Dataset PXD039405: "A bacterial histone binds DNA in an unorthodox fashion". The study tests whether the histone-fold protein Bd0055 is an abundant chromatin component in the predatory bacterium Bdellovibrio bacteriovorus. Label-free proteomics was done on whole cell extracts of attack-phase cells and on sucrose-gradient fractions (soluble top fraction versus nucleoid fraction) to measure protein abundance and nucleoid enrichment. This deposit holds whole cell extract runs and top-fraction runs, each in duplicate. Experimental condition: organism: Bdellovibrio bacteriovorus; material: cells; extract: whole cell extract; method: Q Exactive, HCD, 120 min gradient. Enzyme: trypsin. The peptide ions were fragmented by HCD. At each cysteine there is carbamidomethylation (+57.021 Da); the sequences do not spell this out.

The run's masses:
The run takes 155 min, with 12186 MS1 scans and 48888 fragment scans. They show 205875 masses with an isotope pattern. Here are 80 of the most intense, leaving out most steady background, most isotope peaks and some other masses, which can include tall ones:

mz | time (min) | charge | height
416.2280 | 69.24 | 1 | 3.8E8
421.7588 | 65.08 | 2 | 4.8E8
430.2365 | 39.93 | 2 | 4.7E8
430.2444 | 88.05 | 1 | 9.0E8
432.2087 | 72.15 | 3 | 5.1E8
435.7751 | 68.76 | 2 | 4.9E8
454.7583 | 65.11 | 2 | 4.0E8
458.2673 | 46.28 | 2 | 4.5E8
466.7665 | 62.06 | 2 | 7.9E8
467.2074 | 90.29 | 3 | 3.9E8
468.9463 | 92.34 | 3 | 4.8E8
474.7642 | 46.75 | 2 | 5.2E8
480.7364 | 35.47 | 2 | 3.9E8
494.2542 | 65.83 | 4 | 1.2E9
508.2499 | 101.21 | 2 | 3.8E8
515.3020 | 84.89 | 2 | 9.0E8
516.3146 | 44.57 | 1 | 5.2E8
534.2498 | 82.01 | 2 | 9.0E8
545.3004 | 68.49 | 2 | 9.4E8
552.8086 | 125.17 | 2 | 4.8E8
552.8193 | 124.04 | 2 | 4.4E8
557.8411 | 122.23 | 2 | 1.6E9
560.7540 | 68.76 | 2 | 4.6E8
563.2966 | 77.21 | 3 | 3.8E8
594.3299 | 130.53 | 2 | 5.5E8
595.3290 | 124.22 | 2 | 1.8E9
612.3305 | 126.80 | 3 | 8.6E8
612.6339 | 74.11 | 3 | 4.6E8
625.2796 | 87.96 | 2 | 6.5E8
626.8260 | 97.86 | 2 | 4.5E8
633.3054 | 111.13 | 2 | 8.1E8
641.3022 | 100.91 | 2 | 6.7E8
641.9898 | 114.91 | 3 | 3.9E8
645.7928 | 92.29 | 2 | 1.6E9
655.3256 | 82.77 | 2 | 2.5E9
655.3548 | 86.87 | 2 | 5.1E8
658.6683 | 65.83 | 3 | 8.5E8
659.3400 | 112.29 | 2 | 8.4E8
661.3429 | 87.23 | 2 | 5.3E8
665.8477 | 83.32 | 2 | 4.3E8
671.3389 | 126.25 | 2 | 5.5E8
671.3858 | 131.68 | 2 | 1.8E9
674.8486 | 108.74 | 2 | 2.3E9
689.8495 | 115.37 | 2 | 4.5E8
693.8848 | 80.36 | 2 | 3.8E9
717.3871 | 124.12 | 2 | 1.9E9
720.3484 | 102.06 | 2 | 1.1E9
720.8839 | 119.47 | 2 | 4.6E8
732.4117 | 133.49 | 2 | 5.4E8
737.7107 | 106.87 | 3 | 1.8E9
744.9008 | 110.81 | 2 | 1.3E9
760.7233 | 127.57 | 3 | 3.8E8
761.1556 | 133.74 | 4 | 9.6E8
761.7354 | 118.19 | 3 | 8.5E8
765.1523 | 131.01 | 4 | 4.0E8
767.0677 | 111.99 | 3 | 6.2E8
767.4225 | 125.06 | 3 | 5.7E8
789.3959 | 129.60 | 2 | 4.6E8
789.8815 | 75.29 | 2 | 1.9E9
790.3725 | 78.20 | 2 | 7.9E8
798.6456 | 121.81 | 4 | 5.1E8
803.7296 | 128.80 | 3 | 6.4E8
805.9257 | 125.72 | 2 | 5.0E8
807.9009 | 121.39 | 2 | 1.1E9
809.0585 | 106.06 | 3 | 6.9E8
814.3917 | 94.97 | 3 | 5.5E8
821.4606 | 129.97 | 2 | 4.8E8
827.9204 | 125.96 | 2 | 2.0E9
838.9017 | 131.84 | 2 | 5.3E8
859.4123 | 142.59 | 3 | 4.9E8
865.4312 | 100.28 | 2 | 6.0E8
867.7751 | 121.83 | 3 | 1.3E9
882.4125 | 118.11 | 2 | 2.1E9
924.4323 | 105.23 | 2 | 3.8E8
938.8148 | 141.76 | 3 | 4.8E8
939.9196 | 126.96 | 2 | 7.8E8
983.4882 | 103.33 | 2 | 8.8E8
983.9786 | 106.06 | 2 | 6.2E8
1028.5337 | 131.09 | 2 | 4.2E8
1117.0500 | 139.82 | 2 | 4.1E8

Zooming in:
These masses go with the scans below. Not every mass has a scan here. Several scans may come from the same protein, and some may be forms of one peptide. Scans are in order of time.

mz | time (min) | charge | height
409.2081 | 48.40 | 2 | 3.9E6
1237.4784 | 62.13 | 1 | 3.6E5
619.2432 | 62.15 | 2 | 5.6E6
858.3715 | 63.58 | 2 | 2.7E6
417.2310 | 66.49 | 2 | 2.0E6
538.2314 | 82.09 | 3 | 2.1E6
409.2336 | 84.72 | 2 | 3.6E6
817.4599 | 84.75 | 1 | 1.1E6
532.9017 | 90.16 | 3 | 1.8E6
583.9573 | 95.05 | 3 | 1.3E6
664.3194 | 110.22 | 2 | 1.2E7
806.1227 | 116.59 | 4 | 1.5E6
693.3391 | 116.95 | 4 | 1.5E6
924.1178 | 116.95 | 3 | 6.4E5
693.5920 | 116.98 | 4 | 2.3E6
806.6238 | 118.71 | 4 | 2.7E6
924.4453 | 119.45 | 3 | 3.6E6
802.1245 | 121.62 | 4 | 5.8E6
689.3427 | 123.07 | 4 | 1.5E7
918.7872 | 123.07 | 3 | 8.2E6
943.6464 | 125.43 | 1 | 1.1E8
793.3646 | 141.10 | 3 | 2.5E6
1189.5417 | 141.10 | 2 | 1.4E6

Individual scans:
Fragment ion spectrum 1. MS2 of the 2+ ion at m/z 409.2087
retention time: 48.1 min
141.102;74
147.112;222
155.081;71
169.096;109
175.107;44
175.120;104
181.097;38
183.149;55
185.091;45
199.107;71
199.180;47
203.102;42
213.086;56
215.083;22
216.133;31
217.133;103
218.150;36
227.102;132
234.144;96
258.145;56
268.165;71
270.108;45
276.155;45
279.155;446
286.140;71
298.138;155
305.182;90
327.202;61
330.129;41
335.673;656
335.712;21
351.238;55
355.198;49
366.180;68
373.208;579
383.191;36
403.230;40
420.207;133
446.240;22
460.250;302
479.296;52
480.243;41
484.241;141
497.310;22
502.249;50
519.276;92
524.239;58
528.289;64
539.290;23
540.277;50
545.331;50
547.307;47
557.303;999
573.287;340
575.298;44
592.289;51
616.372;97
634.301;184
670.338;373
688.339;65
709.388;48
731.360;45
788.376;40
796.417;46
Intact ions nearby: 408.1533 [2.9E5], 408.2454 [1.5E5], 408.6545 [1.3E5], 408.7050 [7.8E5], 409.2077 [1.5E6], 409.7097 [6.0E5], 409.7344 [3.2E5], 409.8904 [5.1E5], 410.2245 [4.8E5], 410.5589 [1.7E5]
Fragment matches: 147.112: y1 | 276.155: y2 | 373.208: y3 | 502.249: y4 | 573.287: y5 | 670.338: y6 | 335.673: y6^2 | 258.145: y2-H2O | 355.198: y3-H2O | 484.241: y4-H2O | 217.133: a2 | 298.138: int. PAE
Putative peptide: FPAEPEK
Confidence: confident
Protein: Putative sporulation protein R (Bd0231, Q6MR68)

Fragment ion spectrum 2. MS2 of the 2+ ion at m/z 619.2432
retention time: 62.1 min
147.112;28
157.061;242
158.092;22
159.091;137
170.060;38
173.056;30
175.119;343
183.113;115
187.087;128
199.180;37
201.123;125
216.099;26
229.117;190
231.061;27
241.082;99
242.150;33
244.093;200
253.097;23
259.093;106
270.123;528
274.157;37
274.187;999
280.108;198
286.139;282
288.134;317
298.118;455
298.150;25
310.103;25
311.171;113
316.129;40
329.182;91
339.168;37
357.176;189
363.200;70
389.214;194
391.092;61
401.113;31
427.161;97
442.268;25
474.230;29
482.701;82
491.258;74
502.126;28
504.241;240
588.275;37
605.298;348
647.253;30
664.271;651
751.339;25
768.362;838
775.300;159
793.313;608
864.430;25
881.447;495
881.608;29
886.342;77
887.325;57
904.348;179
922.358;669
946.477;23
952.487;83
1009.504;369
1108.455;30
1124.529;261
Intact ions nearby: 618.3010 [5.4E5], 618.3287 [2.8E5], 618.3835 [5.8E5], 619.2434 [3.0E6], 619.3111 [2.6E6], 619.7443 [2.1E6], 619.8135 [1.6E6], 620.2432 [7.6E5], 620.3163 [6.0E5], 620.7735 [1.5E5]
Fragment matches: 175.119: y1 | 274.187: y2 | 389.214: y3 | 504.241: y4 | 664.271: y5 | 793.313: y6 | 922.358: y7 | 316.129: b2 | 158.092: y1-NH3 | 775.300: y6-H2O | 904.348: y7-H2O | 298.118: b2-H2O | 427.161: b3-H2O | 288.134: a2 | 231.061: int. DD | 241.082: int. EE-H2O | 259.093: int. EE | 391.092: int. CDD | 159.091: Imm-W
Putative peptide: EWEECDDVR
Confidence: confident
Protein: Putative sporulation protein R (Bd0231, Q6MR68)
Probably mixed in: LDGALYNQSTR (2+, m/z 619.31): 229.117: b2 | 286.139: b3 | 357.176: b4 | 363.200: y3 | 491.258: y4 | 605.298: y5 | 768.362: y6 | 881.447: y7 | 952.487: y8 | 1009.504: y9 | 1124.529: y10

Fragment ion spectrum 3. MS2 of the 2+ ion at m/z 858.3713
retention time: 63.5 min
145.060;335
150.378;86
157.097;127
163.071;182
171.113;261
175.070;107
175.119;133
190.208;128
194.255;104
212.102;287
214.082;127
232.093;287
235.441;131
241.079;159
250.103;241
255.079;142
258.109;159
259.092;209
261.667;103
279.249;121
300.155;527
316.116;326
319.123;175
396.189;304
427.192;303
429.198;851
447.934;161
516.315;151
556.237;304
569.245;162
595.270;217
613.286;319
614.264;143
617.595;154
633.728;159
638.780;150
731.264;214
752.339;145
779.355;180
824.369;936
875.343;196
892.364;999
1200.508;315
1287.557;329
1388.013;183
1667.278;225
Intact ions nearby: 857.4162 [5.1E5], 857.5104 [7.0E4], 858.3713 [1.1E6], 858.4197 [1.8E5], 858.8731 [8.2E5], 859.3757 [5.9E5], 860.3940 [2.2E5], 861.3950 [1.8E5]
Fragment matches: 163.071: y2 | 250.103: y3 | 892.364: y9 | 171.113: b2 | 300.155: b3 | 429.198: b4 | 613.286: b6 | 145.060: y2-H2O | 232.093: y3-H2O | 319.123: y4-H2O | 875.343: y9-NH3 | 595.270: b6-H2O | 175.070: int. SS | 212.102: int. PN | 258.109: int. QE | 259.092: int. EE | 316.116: int. GEE | 396.189: int. PSPN | 427.192: int. PSNQ | 556.237: int. PSNQE
Putative peptide: LGEEPSPNPSNQESSGS
Confidence: probable
Protein: Putative sporulation protein R (Bd0231, Q6MR68)

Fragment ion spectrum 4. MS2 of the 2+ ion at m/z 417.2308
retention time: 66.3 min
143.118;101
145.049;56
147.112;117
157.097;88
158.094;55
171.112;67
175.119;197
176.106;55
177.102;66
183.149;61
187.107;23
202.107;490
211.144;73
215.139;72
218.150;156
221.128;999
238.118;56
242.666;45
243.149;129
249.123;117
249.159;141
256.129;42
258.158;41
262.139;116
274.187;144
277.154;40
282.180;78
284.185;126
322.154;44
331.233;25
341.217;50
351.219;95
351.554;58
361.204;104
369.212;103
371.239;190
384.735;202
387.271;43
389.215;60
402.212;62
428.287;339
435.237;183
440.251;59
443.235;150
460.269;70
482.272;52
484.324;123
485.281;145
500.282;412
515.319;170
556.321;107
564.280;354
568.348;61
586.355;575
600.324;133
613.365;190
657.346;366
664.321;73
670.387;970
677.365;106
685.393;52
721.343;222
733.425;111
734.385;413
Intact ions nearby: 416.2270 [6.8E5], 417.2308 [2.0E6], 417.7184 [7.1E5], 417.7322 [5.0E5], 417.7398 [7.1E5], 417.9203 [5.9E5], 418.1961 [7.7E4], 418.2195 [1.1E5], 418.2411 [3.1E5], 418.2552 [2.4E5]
Fragment matches: 175.119: y1 | 322.154: y2 | 435.237: y3 | 564.280: y4 | 677.365: y5 | 734.385: y6 | 157.097: b2 | 158.094: y1-NH3 | 258.158: y2-CH4SO | 371.239: y3-CH4SO | 500.282: y4-CH4SO | 613.365: y5-CH4SO | 670.387: y6-CH4SO
Putative peptide: VGIELM(+15.99)R
Confidence: probable
Protein: Putative sporulation protein R (Bd0231, Q6MR68)

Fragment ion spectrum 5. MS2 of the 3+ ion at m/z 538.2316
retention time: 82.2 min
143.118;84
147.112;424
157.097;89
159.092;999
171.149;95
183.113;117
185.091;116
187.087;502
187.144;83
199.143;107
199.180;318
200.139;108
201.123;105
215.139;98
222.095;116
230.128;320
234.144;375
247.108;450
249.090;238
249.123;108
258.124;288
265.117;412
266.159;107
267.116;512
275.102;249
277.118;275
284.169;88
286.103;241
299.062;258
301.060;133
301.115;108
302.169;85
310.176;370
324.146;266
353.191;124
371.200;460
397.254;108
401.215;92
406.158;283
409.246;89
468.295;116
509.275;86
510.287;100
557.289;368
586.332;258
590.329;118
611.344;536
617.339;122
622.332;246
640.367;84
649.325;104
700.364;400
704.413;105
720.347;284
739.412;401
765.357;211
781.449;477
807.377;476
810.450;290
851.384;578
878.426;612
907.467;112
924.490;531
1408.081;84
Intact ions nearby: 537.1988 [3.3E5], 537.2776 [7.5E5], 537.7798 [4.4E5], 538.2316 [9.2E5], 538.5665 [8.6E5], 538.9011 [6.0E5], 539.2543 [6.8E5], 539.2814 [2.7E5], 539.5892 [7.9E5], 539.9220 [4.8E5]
Fragment matches: 147.112: y1 | 234.144: y2 | 371.200: y3 | 557.289: y4 | 720.347: y5 | 807.377: y6 | 878.426: y7 | 249.090: b2 | 353.191: y3-H2O | 185.091: b2-CH4SO | 301.115: int. NEG | 159.092: Imm-W
Putative peptide: TM(+15.99)NEGWASYWHSK
Confidence: confident
Protein: Putative sporulation protein R (Bd0231, Q6MR68)

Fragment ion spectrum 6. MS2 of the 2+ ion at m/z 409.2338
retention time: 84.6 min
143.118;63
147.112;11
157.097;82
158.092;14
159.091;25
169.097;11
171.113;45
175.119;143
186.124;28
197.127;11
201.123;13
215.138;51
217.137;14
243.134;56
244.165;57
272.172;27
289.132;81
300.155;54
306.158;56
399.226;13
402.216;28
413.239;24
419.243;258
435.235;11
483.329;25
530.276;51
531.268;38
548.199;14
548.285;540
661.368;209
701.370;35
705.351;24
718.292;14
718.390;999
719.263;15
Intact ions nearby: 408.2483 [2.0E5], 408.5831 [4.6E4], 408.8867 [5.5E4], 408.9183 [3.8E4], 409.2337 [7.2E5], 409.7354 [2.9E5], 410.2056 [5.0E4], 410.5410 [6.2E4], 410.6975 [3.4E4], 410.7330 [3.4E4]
Relative to scan 4, this peptide measures about 15.99 Da lighter. Shared peaks include scan 4's b2 and y1. Moved by the same mass: scan 4's y2 to 306.158, y3 to 419.243, y4 to 548.285, y5 to 661.368, y6 to 718.390.
Fragment matches: 175.119: y1 | 306.158: y2 | 419.243: y3 | 548.285: y4 | 661.368: y5 | 718.390: y6 | 157.097: b2 | 399.226: b4 | 158.092: y1-NH3 | 289.132: y2-NH3 | 402.216: y3-NH3 | 530.276: y4-H2O | 701.370: y6-NH3 | 143.118: int. GI-CO | 171.113: int. GI | 215.138: int. IE-CO | 243.134: int. IE | 300.155: int. GIE | 413.239: int. GIEL
Putative peptide: VGIELMR
Confidence: confident
Protein: Putative sporulation protein R (Bd0231, Q6MR68)

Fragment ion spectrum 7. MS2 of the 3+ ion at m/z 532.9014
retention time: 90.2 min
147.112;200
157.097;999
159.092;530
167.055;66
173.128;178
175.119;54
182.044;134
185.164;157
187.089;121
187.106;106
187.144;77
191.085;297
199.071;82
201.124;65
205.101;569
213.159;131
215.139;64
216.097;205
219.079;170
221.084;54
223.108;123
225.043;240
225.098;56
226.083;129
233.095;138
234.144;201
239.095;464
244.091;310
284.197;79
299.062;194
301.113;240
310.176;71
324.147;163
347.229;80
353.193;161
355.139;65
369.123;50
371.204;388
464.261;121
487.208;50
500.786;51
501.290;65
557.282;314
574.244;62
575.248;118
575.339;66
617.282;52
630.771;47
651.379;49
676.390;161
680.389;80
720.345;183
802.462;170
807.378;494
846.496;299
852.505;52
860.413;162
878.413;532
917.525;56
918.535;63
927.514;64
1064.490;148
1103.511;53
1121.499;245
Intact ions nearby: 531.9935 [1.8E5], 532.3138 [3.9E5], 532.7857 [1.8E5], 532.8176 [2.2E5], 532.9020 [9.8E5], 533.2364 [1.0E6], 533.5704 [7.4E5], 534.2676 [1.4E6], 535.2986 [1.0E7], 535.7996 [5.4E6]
Relative to scan 5, the neutral mass is about 15.99 Da lighter. Shared peaks include that scan's y1, y2, y3, y4, y5, y6 and y7. Shifted by that mass: that scan's b2 to 233.095.
Fragment matches: 147.112: y1 | 234.144: y2 | 371.204: y3 | 557.282: y4 | 720.345: y5 | 807.378: y6 | 878.413: y7 | 1064.490: y8 | 233.095: b2 | 353.193: y3-H2O | 1103.511: y9-H2O | 205.101: a2 | 301.113: int. NEG | 487.208: int. YWH | 159.092: Imm-W
Putative peptide: TMNEGWASYWHSK
Confidence: confident
Protein: Putative sporulation protein R (Bd0231, Q6MR68)
Probably mixed in: M(+15.99)AGLTLDSLK (2+, m/z 532.79): 219.079: b2 | 347.229: y3 | 575.339: y5 | 676.390: y6 | 846.496: y8 | 917.525: y9

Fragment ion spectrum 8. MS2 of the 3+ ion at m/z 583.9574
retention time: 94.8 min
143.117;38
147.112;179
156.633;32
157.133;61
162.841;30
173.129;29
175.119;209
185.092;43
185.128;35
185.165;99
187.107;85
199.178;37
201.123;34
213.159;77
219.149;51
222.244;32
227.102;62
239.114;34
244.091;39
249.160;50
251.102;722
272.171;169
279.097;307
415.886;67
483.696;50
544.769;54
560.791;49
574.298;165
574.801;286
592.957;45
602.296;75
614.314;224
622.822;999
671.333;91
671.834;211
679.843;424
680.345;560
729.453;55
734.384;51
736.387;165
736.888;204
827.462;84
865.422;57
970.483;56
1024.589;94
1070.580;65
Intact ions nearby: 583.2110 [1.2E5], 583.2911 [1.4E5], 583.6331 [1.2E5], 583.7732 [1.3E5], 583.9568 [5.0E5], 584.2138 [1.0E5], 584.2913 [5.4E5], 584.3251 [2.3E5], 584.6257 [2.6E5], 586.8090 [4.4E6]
Fragment matches: 175.119: y1 | 574.298: y9^2 | 622.822: y10^2 | 679.843: y11^2 | 736.387: y12^2 | 279.097: b2 | 614.314: y10-NH3^2 | 671.333: y11-NH3^2 | 251.102: a2 | 185.092: int. PS | 680.345: y11^2 M+1 | 736.888: y12^2 M+1
Putative peptide: DYINPPSFVEEQRR
Confidence: probable
Protein: Putative sporulation protein R (Bd0231, Q6MR68)

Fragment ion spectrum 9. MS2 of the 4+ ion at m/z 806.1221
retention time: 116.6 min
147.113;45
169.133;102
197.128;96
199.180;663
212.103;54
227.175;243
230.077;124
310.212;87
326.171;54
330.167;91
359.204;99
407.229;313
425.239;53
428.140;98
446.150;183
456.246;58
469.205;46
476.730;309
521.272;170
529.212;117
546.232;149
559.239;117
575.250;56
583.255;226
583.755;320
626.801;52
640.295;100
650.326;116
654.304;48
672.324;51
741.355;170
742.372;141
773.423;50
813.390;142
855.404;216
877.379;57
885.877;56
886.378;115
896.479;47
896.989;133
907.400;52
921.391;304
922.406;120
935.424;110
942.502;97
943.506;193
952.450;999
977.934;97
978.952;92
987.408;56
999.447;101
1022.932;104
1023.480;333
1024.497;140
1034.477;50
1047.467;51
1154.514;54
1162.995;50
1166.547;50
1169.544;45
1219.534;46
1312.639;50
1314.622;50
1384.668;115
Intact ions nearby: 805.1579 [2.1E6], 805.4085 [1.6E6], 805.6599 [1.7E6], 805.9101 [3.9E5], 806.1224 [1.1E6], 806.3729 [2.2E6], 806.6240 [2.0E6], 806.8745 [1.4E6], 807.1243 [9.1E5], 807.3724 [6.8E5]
Fragment matches: 147.113: y1 | 407.229: y3 | 521.272: y4 | 741.355: y6 | 855.404: y7 | 952.450: y8 | 476.730: y8^2 | 1023.480: y9 | 227.175: b2 | 456.246: b4 | 672.324: b6 | 1034.477: b19^2 | 935.424: y8-NH3 | 987.408: y18-NH3^2 | 1022.932: y19-NH3^2 | 654.304: b6-H2O | 199.180: a2 | 212.103: int. PN | 230.077: int. ND | 330.167: int. SEI | 446.150: int. NDSE | 546.232: int. PNGYN
Putative peptide: ILNDSEIIDFADHHSGTMAMAPNGYNPYK
Confidence: likely
Alternatives: ILNDSEIIDFADHHAGTM(+15.99)AMAPNGYNPYK, unlikely

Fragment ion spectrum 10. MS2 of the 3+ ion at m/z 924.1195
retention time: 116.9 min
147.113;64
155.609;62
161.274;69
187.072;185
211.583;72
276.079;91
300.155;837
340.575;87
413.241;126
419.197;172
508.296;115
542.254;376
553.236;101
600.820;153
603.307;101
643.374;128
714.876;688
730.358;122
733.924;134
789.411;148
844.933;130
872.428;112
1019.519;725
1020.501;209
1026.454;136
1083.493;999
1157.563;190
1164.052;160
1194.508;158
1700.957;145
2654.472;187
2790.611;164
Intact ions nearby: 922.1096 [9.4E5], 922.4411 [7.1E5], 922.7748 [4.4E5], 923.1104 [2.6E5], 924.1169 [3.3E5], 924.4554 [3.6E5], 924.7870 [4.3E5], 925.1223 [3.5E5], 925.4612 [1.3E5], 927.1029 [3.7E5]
Fragment matches: 147.113: y1 | 1083.493: y9 | 542.254: y9^2 | 187.072: b2 | 300.155: b3 | 413.241: b4 | 600.820: b11^2 | 714.876: b13^2
Putative peptide: GELLLTHLHEGIDMQPDFM(+15.99)SETLK
Confidence: probable
Protein: Putative sporulation protein R (Bd0231, Q6MR68)

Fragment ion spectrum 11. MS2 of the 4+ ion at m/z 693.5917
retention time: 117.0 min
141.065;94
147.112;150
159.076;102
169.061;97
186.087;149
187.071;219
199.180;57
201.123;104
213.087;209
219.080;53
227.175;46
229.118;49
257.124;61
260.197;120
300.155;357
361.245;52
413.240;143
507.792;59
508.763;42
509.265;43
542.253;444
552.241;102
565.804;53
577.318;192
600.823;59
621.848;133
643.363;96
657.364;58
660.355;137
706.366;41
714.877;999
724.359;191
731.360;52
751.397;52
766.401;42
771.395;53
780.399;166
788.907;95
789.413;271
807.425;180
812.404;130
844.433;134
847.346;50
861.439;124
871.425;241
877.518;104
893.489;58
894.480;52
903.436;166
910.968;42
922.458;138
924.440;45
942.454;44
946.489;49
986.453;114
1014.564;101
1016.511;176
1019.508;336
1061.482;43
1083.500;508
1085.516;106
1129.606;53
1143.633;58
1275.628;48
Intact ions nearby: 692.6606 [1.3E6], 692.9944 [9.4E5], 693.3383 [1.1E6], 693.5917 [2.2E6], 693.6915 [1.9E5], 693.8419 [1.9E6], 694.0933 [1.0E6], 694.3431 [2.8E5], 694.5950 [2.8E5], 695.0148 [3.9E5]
Fragment matches: 147.112: y1 | 260.197: y2 | 361.245: y3 | 577.318: y5 | 724.359: y6 | 871.425: y7 | 986.453: y8 | 1083.500: y9 | 542.253: y9^2 | 187.071: b2 | 300.155: b3 | 413.240: b4 | 877.518: b8 | 1014.564: b9 | 507.792: b9^2 | 600.823: b11^2 | 657.364: b12^2 | 714.877: b13^2 | 780.399: b14^2 | 844.433: b15^2 | 660.355: y6-CH4SO | 807.425: y7-CH4SO | 922.458: y8-CH4SO | 1019.508: y9-CH4SO | 169.061: b2-H2O | 771.395: b14-H2O^2 | 159.076: a2 | 199.180: int. LL-CO | 201.123: int. ID-CO | 213.087: int. PD | 227.175: int. LL | 229.118: int. ID
Putative peptide: GELLLTHLHEGIDMQPDFM(+15.99)SETLK with an M+1 precursor
Confidence: confident
Protein: Putative sporulation protein R (Bd0231, Q6MR68)

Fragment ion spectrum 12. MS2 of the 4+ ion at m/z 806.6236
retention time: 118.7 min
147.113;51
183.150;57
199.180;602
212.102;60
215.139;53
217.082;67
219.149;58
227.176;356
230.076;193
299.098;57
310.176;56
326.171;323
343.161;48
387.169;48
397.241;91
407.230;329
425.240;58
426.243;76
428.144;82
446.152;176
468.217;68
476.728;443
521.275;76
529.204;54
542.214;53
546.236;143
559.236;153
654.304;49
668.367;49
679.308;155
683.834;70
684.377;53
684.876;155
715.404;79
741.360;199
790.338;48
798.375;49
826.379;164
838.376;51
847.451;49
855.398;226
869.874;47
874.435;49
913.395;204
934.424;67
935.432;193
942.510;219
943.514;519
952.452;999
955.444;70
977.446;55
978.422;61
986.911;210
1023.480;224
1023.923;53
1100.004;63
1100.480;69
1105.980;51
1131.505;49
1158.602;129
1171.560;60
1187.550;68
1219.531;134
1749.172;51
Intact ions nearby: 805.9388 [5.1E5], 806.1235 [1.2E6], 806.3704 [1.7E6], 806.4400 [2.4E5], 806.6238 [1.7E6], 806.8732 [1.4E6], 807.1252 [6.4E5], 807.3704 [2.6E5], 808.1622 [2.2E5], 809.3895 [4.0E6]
Fragment matches: 147.113: y1 | 310.176: y2 | 407.230: y3 | 521.275: y4 | 741.360: y6 | 855.398: y7 | 952.452: y8 | 476.728: y8^2 | 1023.480: y9 | 869.874: y16^2 | 227.176: b2 | 1100.004: b20^2 | 838.376: y7-NH3 | 935.432: y8-NH3 | 468.217: y8-NH3^2 | 986.911: y18-H2O^2 | 654.304: b6-H2O | 199.180: a2 | 212.102: int. PN | 217.082: int. SE | 230.076: int. ND | 343.161: int. LND | 446.152: int. NDSE
Putative peptide: ILNDSEIIDFADHHAGTM(+15.99)AMAPNGYNPYK with an M+2 precursor
Confidence: possible
Alternatives: ILNDSEIIDFADHHAGTMAM(+15.99)APNGYNPYK with an M+2 precursor, possible; ILNDSEIIDFADHHSGTMAMAPNGYNPYK with an M+2 precursor, unlikely
Protein: Putative sporulation protein R (Bd0231, Q6MR68), if the peptide is right

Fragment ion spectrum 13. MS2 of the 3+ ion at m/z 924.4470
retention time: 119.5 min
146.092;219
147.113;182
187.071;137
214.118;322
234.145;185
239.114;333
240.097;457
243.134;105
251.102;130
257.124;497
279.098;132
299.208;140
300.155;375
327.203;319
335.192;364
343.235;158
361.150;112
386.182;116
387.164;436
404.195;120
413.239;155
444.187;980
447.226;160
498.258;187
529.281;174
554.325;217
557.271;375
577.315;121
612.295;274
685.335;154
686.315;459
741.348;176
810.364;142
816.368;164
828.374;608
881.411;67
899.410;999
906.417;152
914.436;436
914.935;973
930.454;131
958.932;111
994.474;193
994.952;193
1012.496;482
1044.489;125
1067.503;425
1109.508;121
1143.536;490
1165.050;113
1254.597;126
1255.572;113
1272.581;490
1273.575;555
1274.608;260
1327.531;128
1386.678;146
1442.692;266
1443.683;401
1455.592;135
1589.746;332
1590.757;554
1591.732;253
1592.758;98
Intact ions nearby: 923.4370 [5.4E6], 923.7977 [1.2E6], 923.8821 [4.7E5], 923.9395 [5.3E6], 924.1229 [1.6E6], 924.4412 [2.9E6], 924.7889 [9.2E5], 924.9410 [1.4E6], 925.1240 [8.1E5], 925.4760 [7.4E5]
Relative to scan 10, the neutral mass is about 0.98 Da heavier. Shared peaks include that scan's b2, b3, b4 and y1.
Fragment matches: 147.113: y1 | 577.315: y5 | 1067.503: y9 | 187.071: b2 | 300.155: b3 | 413.239: b4 | 343.235: y3-H2O
Putative peptide: GELLLTHLHEGIDM(+15.99)Q(+0.98)PDFMSETLK
Confidence: likely
Alternatives: GELLLTHLHEGIDM(+15.99)QPDFMSETLK with an M+1 precursor, unlikely
Protein: Putative sporulation protein R (Bd0231, Q6MR68), if the peptide is right

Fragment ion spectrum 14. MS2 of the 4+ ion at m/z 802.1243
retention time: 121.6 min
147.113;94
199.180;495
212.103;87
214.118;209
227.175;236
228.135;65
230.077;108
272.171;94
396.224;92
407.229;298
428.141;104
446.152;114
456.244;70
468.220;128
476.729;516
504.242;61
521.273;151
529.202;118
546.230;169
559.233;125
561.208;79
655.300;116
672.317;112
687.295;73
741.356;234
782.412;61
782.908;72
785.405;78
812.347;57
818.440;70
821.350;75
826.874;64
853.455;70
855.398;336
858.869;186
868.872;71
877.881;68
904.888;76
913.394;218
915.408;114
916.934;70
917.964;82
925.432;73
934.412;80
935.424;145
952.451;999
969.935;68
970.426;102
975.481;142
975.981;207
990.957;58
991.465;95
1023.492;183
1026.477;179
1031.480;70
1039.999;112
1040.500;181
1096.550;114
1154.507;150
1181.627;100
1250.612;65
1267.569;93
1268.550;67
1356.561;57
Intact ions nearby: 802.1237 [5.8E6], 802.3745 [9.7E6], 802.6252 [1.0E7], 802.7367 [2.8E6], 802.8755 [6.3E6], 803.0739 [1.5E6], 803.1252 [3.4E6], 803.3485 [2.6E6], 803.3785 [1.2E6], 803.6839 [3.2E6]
Fragment matches: 147.113: y1 | 407.229: y3 | 521.273: y4 | 741.356: y6 | 855.398: y7 | 952.451: y8 | 476.729: y8^2 | 1023.492: y9 | 1267.569: y23^2 | 227.175: b2 | 456.244: b4 | 672.317: b6 | 785.405: b7 | 925.432: b17^2 | 990.957: b18^2 | 1026.477: b19^2 | 504.242: y4-NH3 | 935.424: y8-NH3 | 468.220: y8-NH3^2 | 655.300: b6-NH3 | 916.934: b17-NH3^2 | 199.180: a2 | 212.103: int. PN | 228.135: int. LN | 230.077: int. ND | 446.152: int. NDSE | 546.230: int. PNGYN | 991.465: b18^2 M+1
Putative peptide: ILNDSEIIDFADHHAGTMAMAPNGYNPYK
Confidence: confident
Protein: Putative sporulation protein R (Bd0231, Q6MR68)

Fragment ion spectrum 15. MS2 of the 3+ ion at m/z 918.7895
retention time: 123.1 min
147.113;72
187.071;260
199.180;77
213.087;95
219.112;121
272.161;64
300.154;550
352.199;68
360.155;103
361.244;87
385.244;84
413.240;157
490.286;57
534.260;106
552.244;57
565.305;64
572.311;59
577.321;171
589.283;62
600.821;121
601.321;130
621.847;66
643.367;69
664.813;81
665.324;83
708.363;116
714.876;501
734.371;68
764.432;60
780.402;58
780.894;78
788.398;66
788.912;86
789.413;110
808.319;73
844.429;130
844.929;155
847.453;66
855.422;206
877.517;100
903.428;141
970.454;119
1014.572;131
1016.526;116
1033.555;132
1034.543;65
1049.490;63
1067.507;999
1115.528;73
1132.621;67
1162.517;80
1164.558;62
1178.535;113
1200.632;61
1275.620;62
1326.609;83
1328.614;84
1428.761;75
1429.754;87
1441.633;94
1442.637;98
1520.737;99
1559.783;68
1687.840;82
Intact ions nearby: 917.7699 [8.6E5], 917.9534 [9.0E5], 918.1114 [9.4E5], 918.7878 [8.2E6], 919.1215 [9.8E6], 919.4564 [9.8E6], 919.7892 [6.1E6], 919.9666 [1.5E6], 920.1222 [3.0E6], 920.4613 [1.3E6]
Compared with scan 10, this peptide measures about 15.99 Da lighter. Recurring here: scan 10's b2, b3, b4, b11^2, b13^2 and y1. Shifted by that mass, divided by the ion's charge: that scan's y9 to 1067.507, y9^2 to 534.260.
Fragment matches: 147.113: y1 | 361.244: y3 | 490.286: y4 | 577.321: y5 | 708.363: y6 | 855.422: y7 | 970.454: y8 | 1067.507: y9 | 534.260: y9^2 | 1326.609: y11 | 1441.633: y12 | 187.071: b2 | 300.154: b3 | 413.240: b4 | 764.432: b7 | 877.517: b8 | 1014.572: b9 | 572.311: b10^2 | 1200.632: b11 | 600.821: b11^2 | 1428.761: b13 | 714.876: b13^2 | 1559.783: b14 | 780.402: b14^2 | 1687.840: b15 | 844.429: b15^2 | 1049.490: y9-H2O | 1178.535: y10-NH3 | 589.283: y10-H2O^2 | 1275.620: y22-H2O^2 | 272.161: a3 | 385.244: a4 | 213.087: int. PD | 352.199: int. LTH | 360.155: int. PDF | 601.321: b11^2 M+1 | 844.929: b15^2 M+1 | 1429.754: b13 M+1 | 1442.637: y12 M+1
Putative peptide: GELLLTHLHEGIDMQPDFMSETLK
Confidence: confident
Protein: Putative sporulation protein R (Bd0231, Q6MR68)

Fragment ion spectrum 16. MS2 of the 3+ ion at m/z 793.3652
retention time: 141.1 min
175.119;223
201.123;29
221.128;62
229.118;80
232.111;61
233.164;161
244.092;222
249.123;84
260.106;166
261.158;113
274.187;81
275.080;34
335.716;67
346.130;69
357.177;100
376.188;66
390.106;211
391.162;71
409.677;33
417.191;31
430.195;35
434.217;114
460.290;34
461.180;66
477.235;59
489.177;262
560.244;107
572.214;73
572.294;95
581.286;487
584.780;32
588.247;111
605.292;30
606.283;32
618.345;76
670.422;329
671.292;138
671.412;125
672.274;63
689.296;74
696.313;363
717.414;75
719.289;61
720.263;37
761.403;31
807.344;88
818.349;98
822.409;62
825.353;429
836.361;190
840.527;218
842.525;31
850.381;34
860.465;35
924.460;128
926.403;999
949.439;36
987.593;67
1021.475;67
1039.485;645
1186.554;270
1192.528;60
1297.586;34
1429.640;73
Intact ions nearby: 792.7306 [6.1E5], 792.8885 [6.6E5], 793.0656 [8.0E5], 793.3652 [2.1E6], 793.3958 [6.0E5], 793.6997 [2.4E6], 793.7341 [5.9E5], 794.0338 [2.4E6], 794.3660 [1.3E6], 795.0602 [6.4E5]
Fragment matches: 175.119: y1 | 274.187: y2 | 434.217: y3 | 581.286: y4 | 696.313: y5 | 825.353: y6 | 926.403: y7 | 1039.485: y8 | 1186.554: y9 | 1429.640: y11 | 260.106: b2 | 489.177: b4 | 588.247: b5 | 689.296: b6 | 836.361: b7 | 949.439: b8 | 1192.528: b10 | 417.191: y3-NH3 | 807.344: y6-H2O | 1021.475: y8-H2O | 584.780: y9-H2O^2 | 1297.586: y10-NH3 | 818.349: b7-H2O | 232.111: a2 | 461.180: a4 | 201.123: int. VT | 221.128: int. TF-CO | 229.118: int. ID | 233.164: int. FI-CO | 244.092: int. DQ | 249.123: int. TF | 261.158: int. FI | 275.080: int. CN | 357.177: int. IDQ | 376.188: int. FID | 390.106: int. CND | 391.162: int. DQF | 430.195: int. NDVT | 477.235: int. TFID
Putative peptide: VCNDVTFIDQFLTEDFCVR
Confidence: confident
Protein: Putative sporulation protein R (Bd0231, Q6MR68)

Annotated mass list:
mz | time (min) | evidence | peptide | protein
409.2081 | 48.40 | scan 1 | FPAEPEK | Putative sporulation protein R (Q6MR68)
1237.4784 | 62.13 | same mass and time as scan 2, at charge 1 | EWEECDDVR | Putative sporulation protein R (Q6MR68)
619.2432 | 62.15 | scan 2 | EWEECDDVR | Putative sporulation protein R (Q6MR68)
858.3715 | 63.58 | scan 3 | LGEEPSPNPSNQESSGS | Putative sporulation protein R (Q6MR68)
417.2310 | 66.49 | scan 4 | VGIELM(+15.99)R | Putative sporulation protein R (Q6MR68)
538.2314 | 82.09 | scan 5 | TM(+15.99)NEGWASYWHSK | Putative sporulation protein R (Q6MR68)
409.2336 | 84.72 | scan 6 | VGIELMR | Putative sporulation protein R (Q6MR68)
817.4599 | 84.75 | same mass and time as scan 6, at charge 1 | VGIELMR | Putative sporulation protein R (Q6MR68)
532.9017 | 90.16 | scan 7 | TMNEGWASYWHSK | Putative sporulation protein R (Q6MR68)
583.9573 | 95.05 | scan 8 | DYINPPSFVEEQRR | Putative sporulation protein R (Q6MR68)
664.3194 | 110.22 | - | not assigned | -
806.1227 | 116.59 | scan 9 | ILNDSEIIDFADHHSGTMAMAPNGYNPYK (uncertain) | -
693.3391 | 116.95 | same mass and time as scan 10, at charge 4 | GELLLTHLHEGIDMQPDFM(+15.99)SETLK | Putative sporulation protein R (Q6MR68)
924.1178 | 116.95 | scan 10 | GELLLTHLHEGIDMQPDFM(+15.99)SETLK | Putative sporulation protein R (Q6MR68)
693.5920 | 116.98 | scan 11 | GELLLTHLHEGIDMQPDFM(+15.99)SETLK with an M+1 precursor | Putative sporulation protein R (Q6MR68)
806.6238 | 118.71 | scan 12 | ILNDSEIIDFADHHAGTM(+15.99)AMAPNGYNPYK with an M+2 precursor (only a guess) | Putative sporulation protein R (Q6MR68), if the peptide is right
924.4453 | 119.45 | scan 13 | GELLLTHLHEGIDM(+15.99)Q(+0.98)PDFMSETLK (uncertain) | Putative sporulation protein R (Q6MR68), if the peptide is right
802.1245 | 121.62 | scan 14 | ILNDSEIIDFADHHAGTMAMAPNGYNPYK | Putative sporulation protein R (Q6MR68)
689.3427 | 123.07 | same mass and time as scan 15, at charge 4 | GELLLTHLHEGIDMQPDFMSETLK | Putative sporulation protein R (Q6MR68)
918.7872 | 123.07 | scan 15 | GELLLTHLHEGIDMQPDFMSETLK | Putative sporulation protein R (Q6MR68)
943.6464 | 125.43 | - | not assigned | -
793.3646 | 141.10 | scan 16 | VCNDVTFIDQFLTEDFCVR | Putative sporulation protein R (Q6MR68)
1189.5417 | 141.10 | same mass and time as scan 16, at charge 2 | VCNDVTFIDQFLTEDFCVR | Putative sporulation protein R (Q6MR68)

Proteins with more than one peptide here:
- Scans 1, 2, 3, 4, 5, 6, 7, 8, 10, 11, 14, 15 and 16: 9 peptides of Putative sporulation protein R (Bd0231, Q6MR68). These scans cover residues 198-211, 224-230, 268-280, 286-321, 335-343, 365-383, 435-458 and 493-509 of its 509 residues. Scans 12 and 13 may belong here too.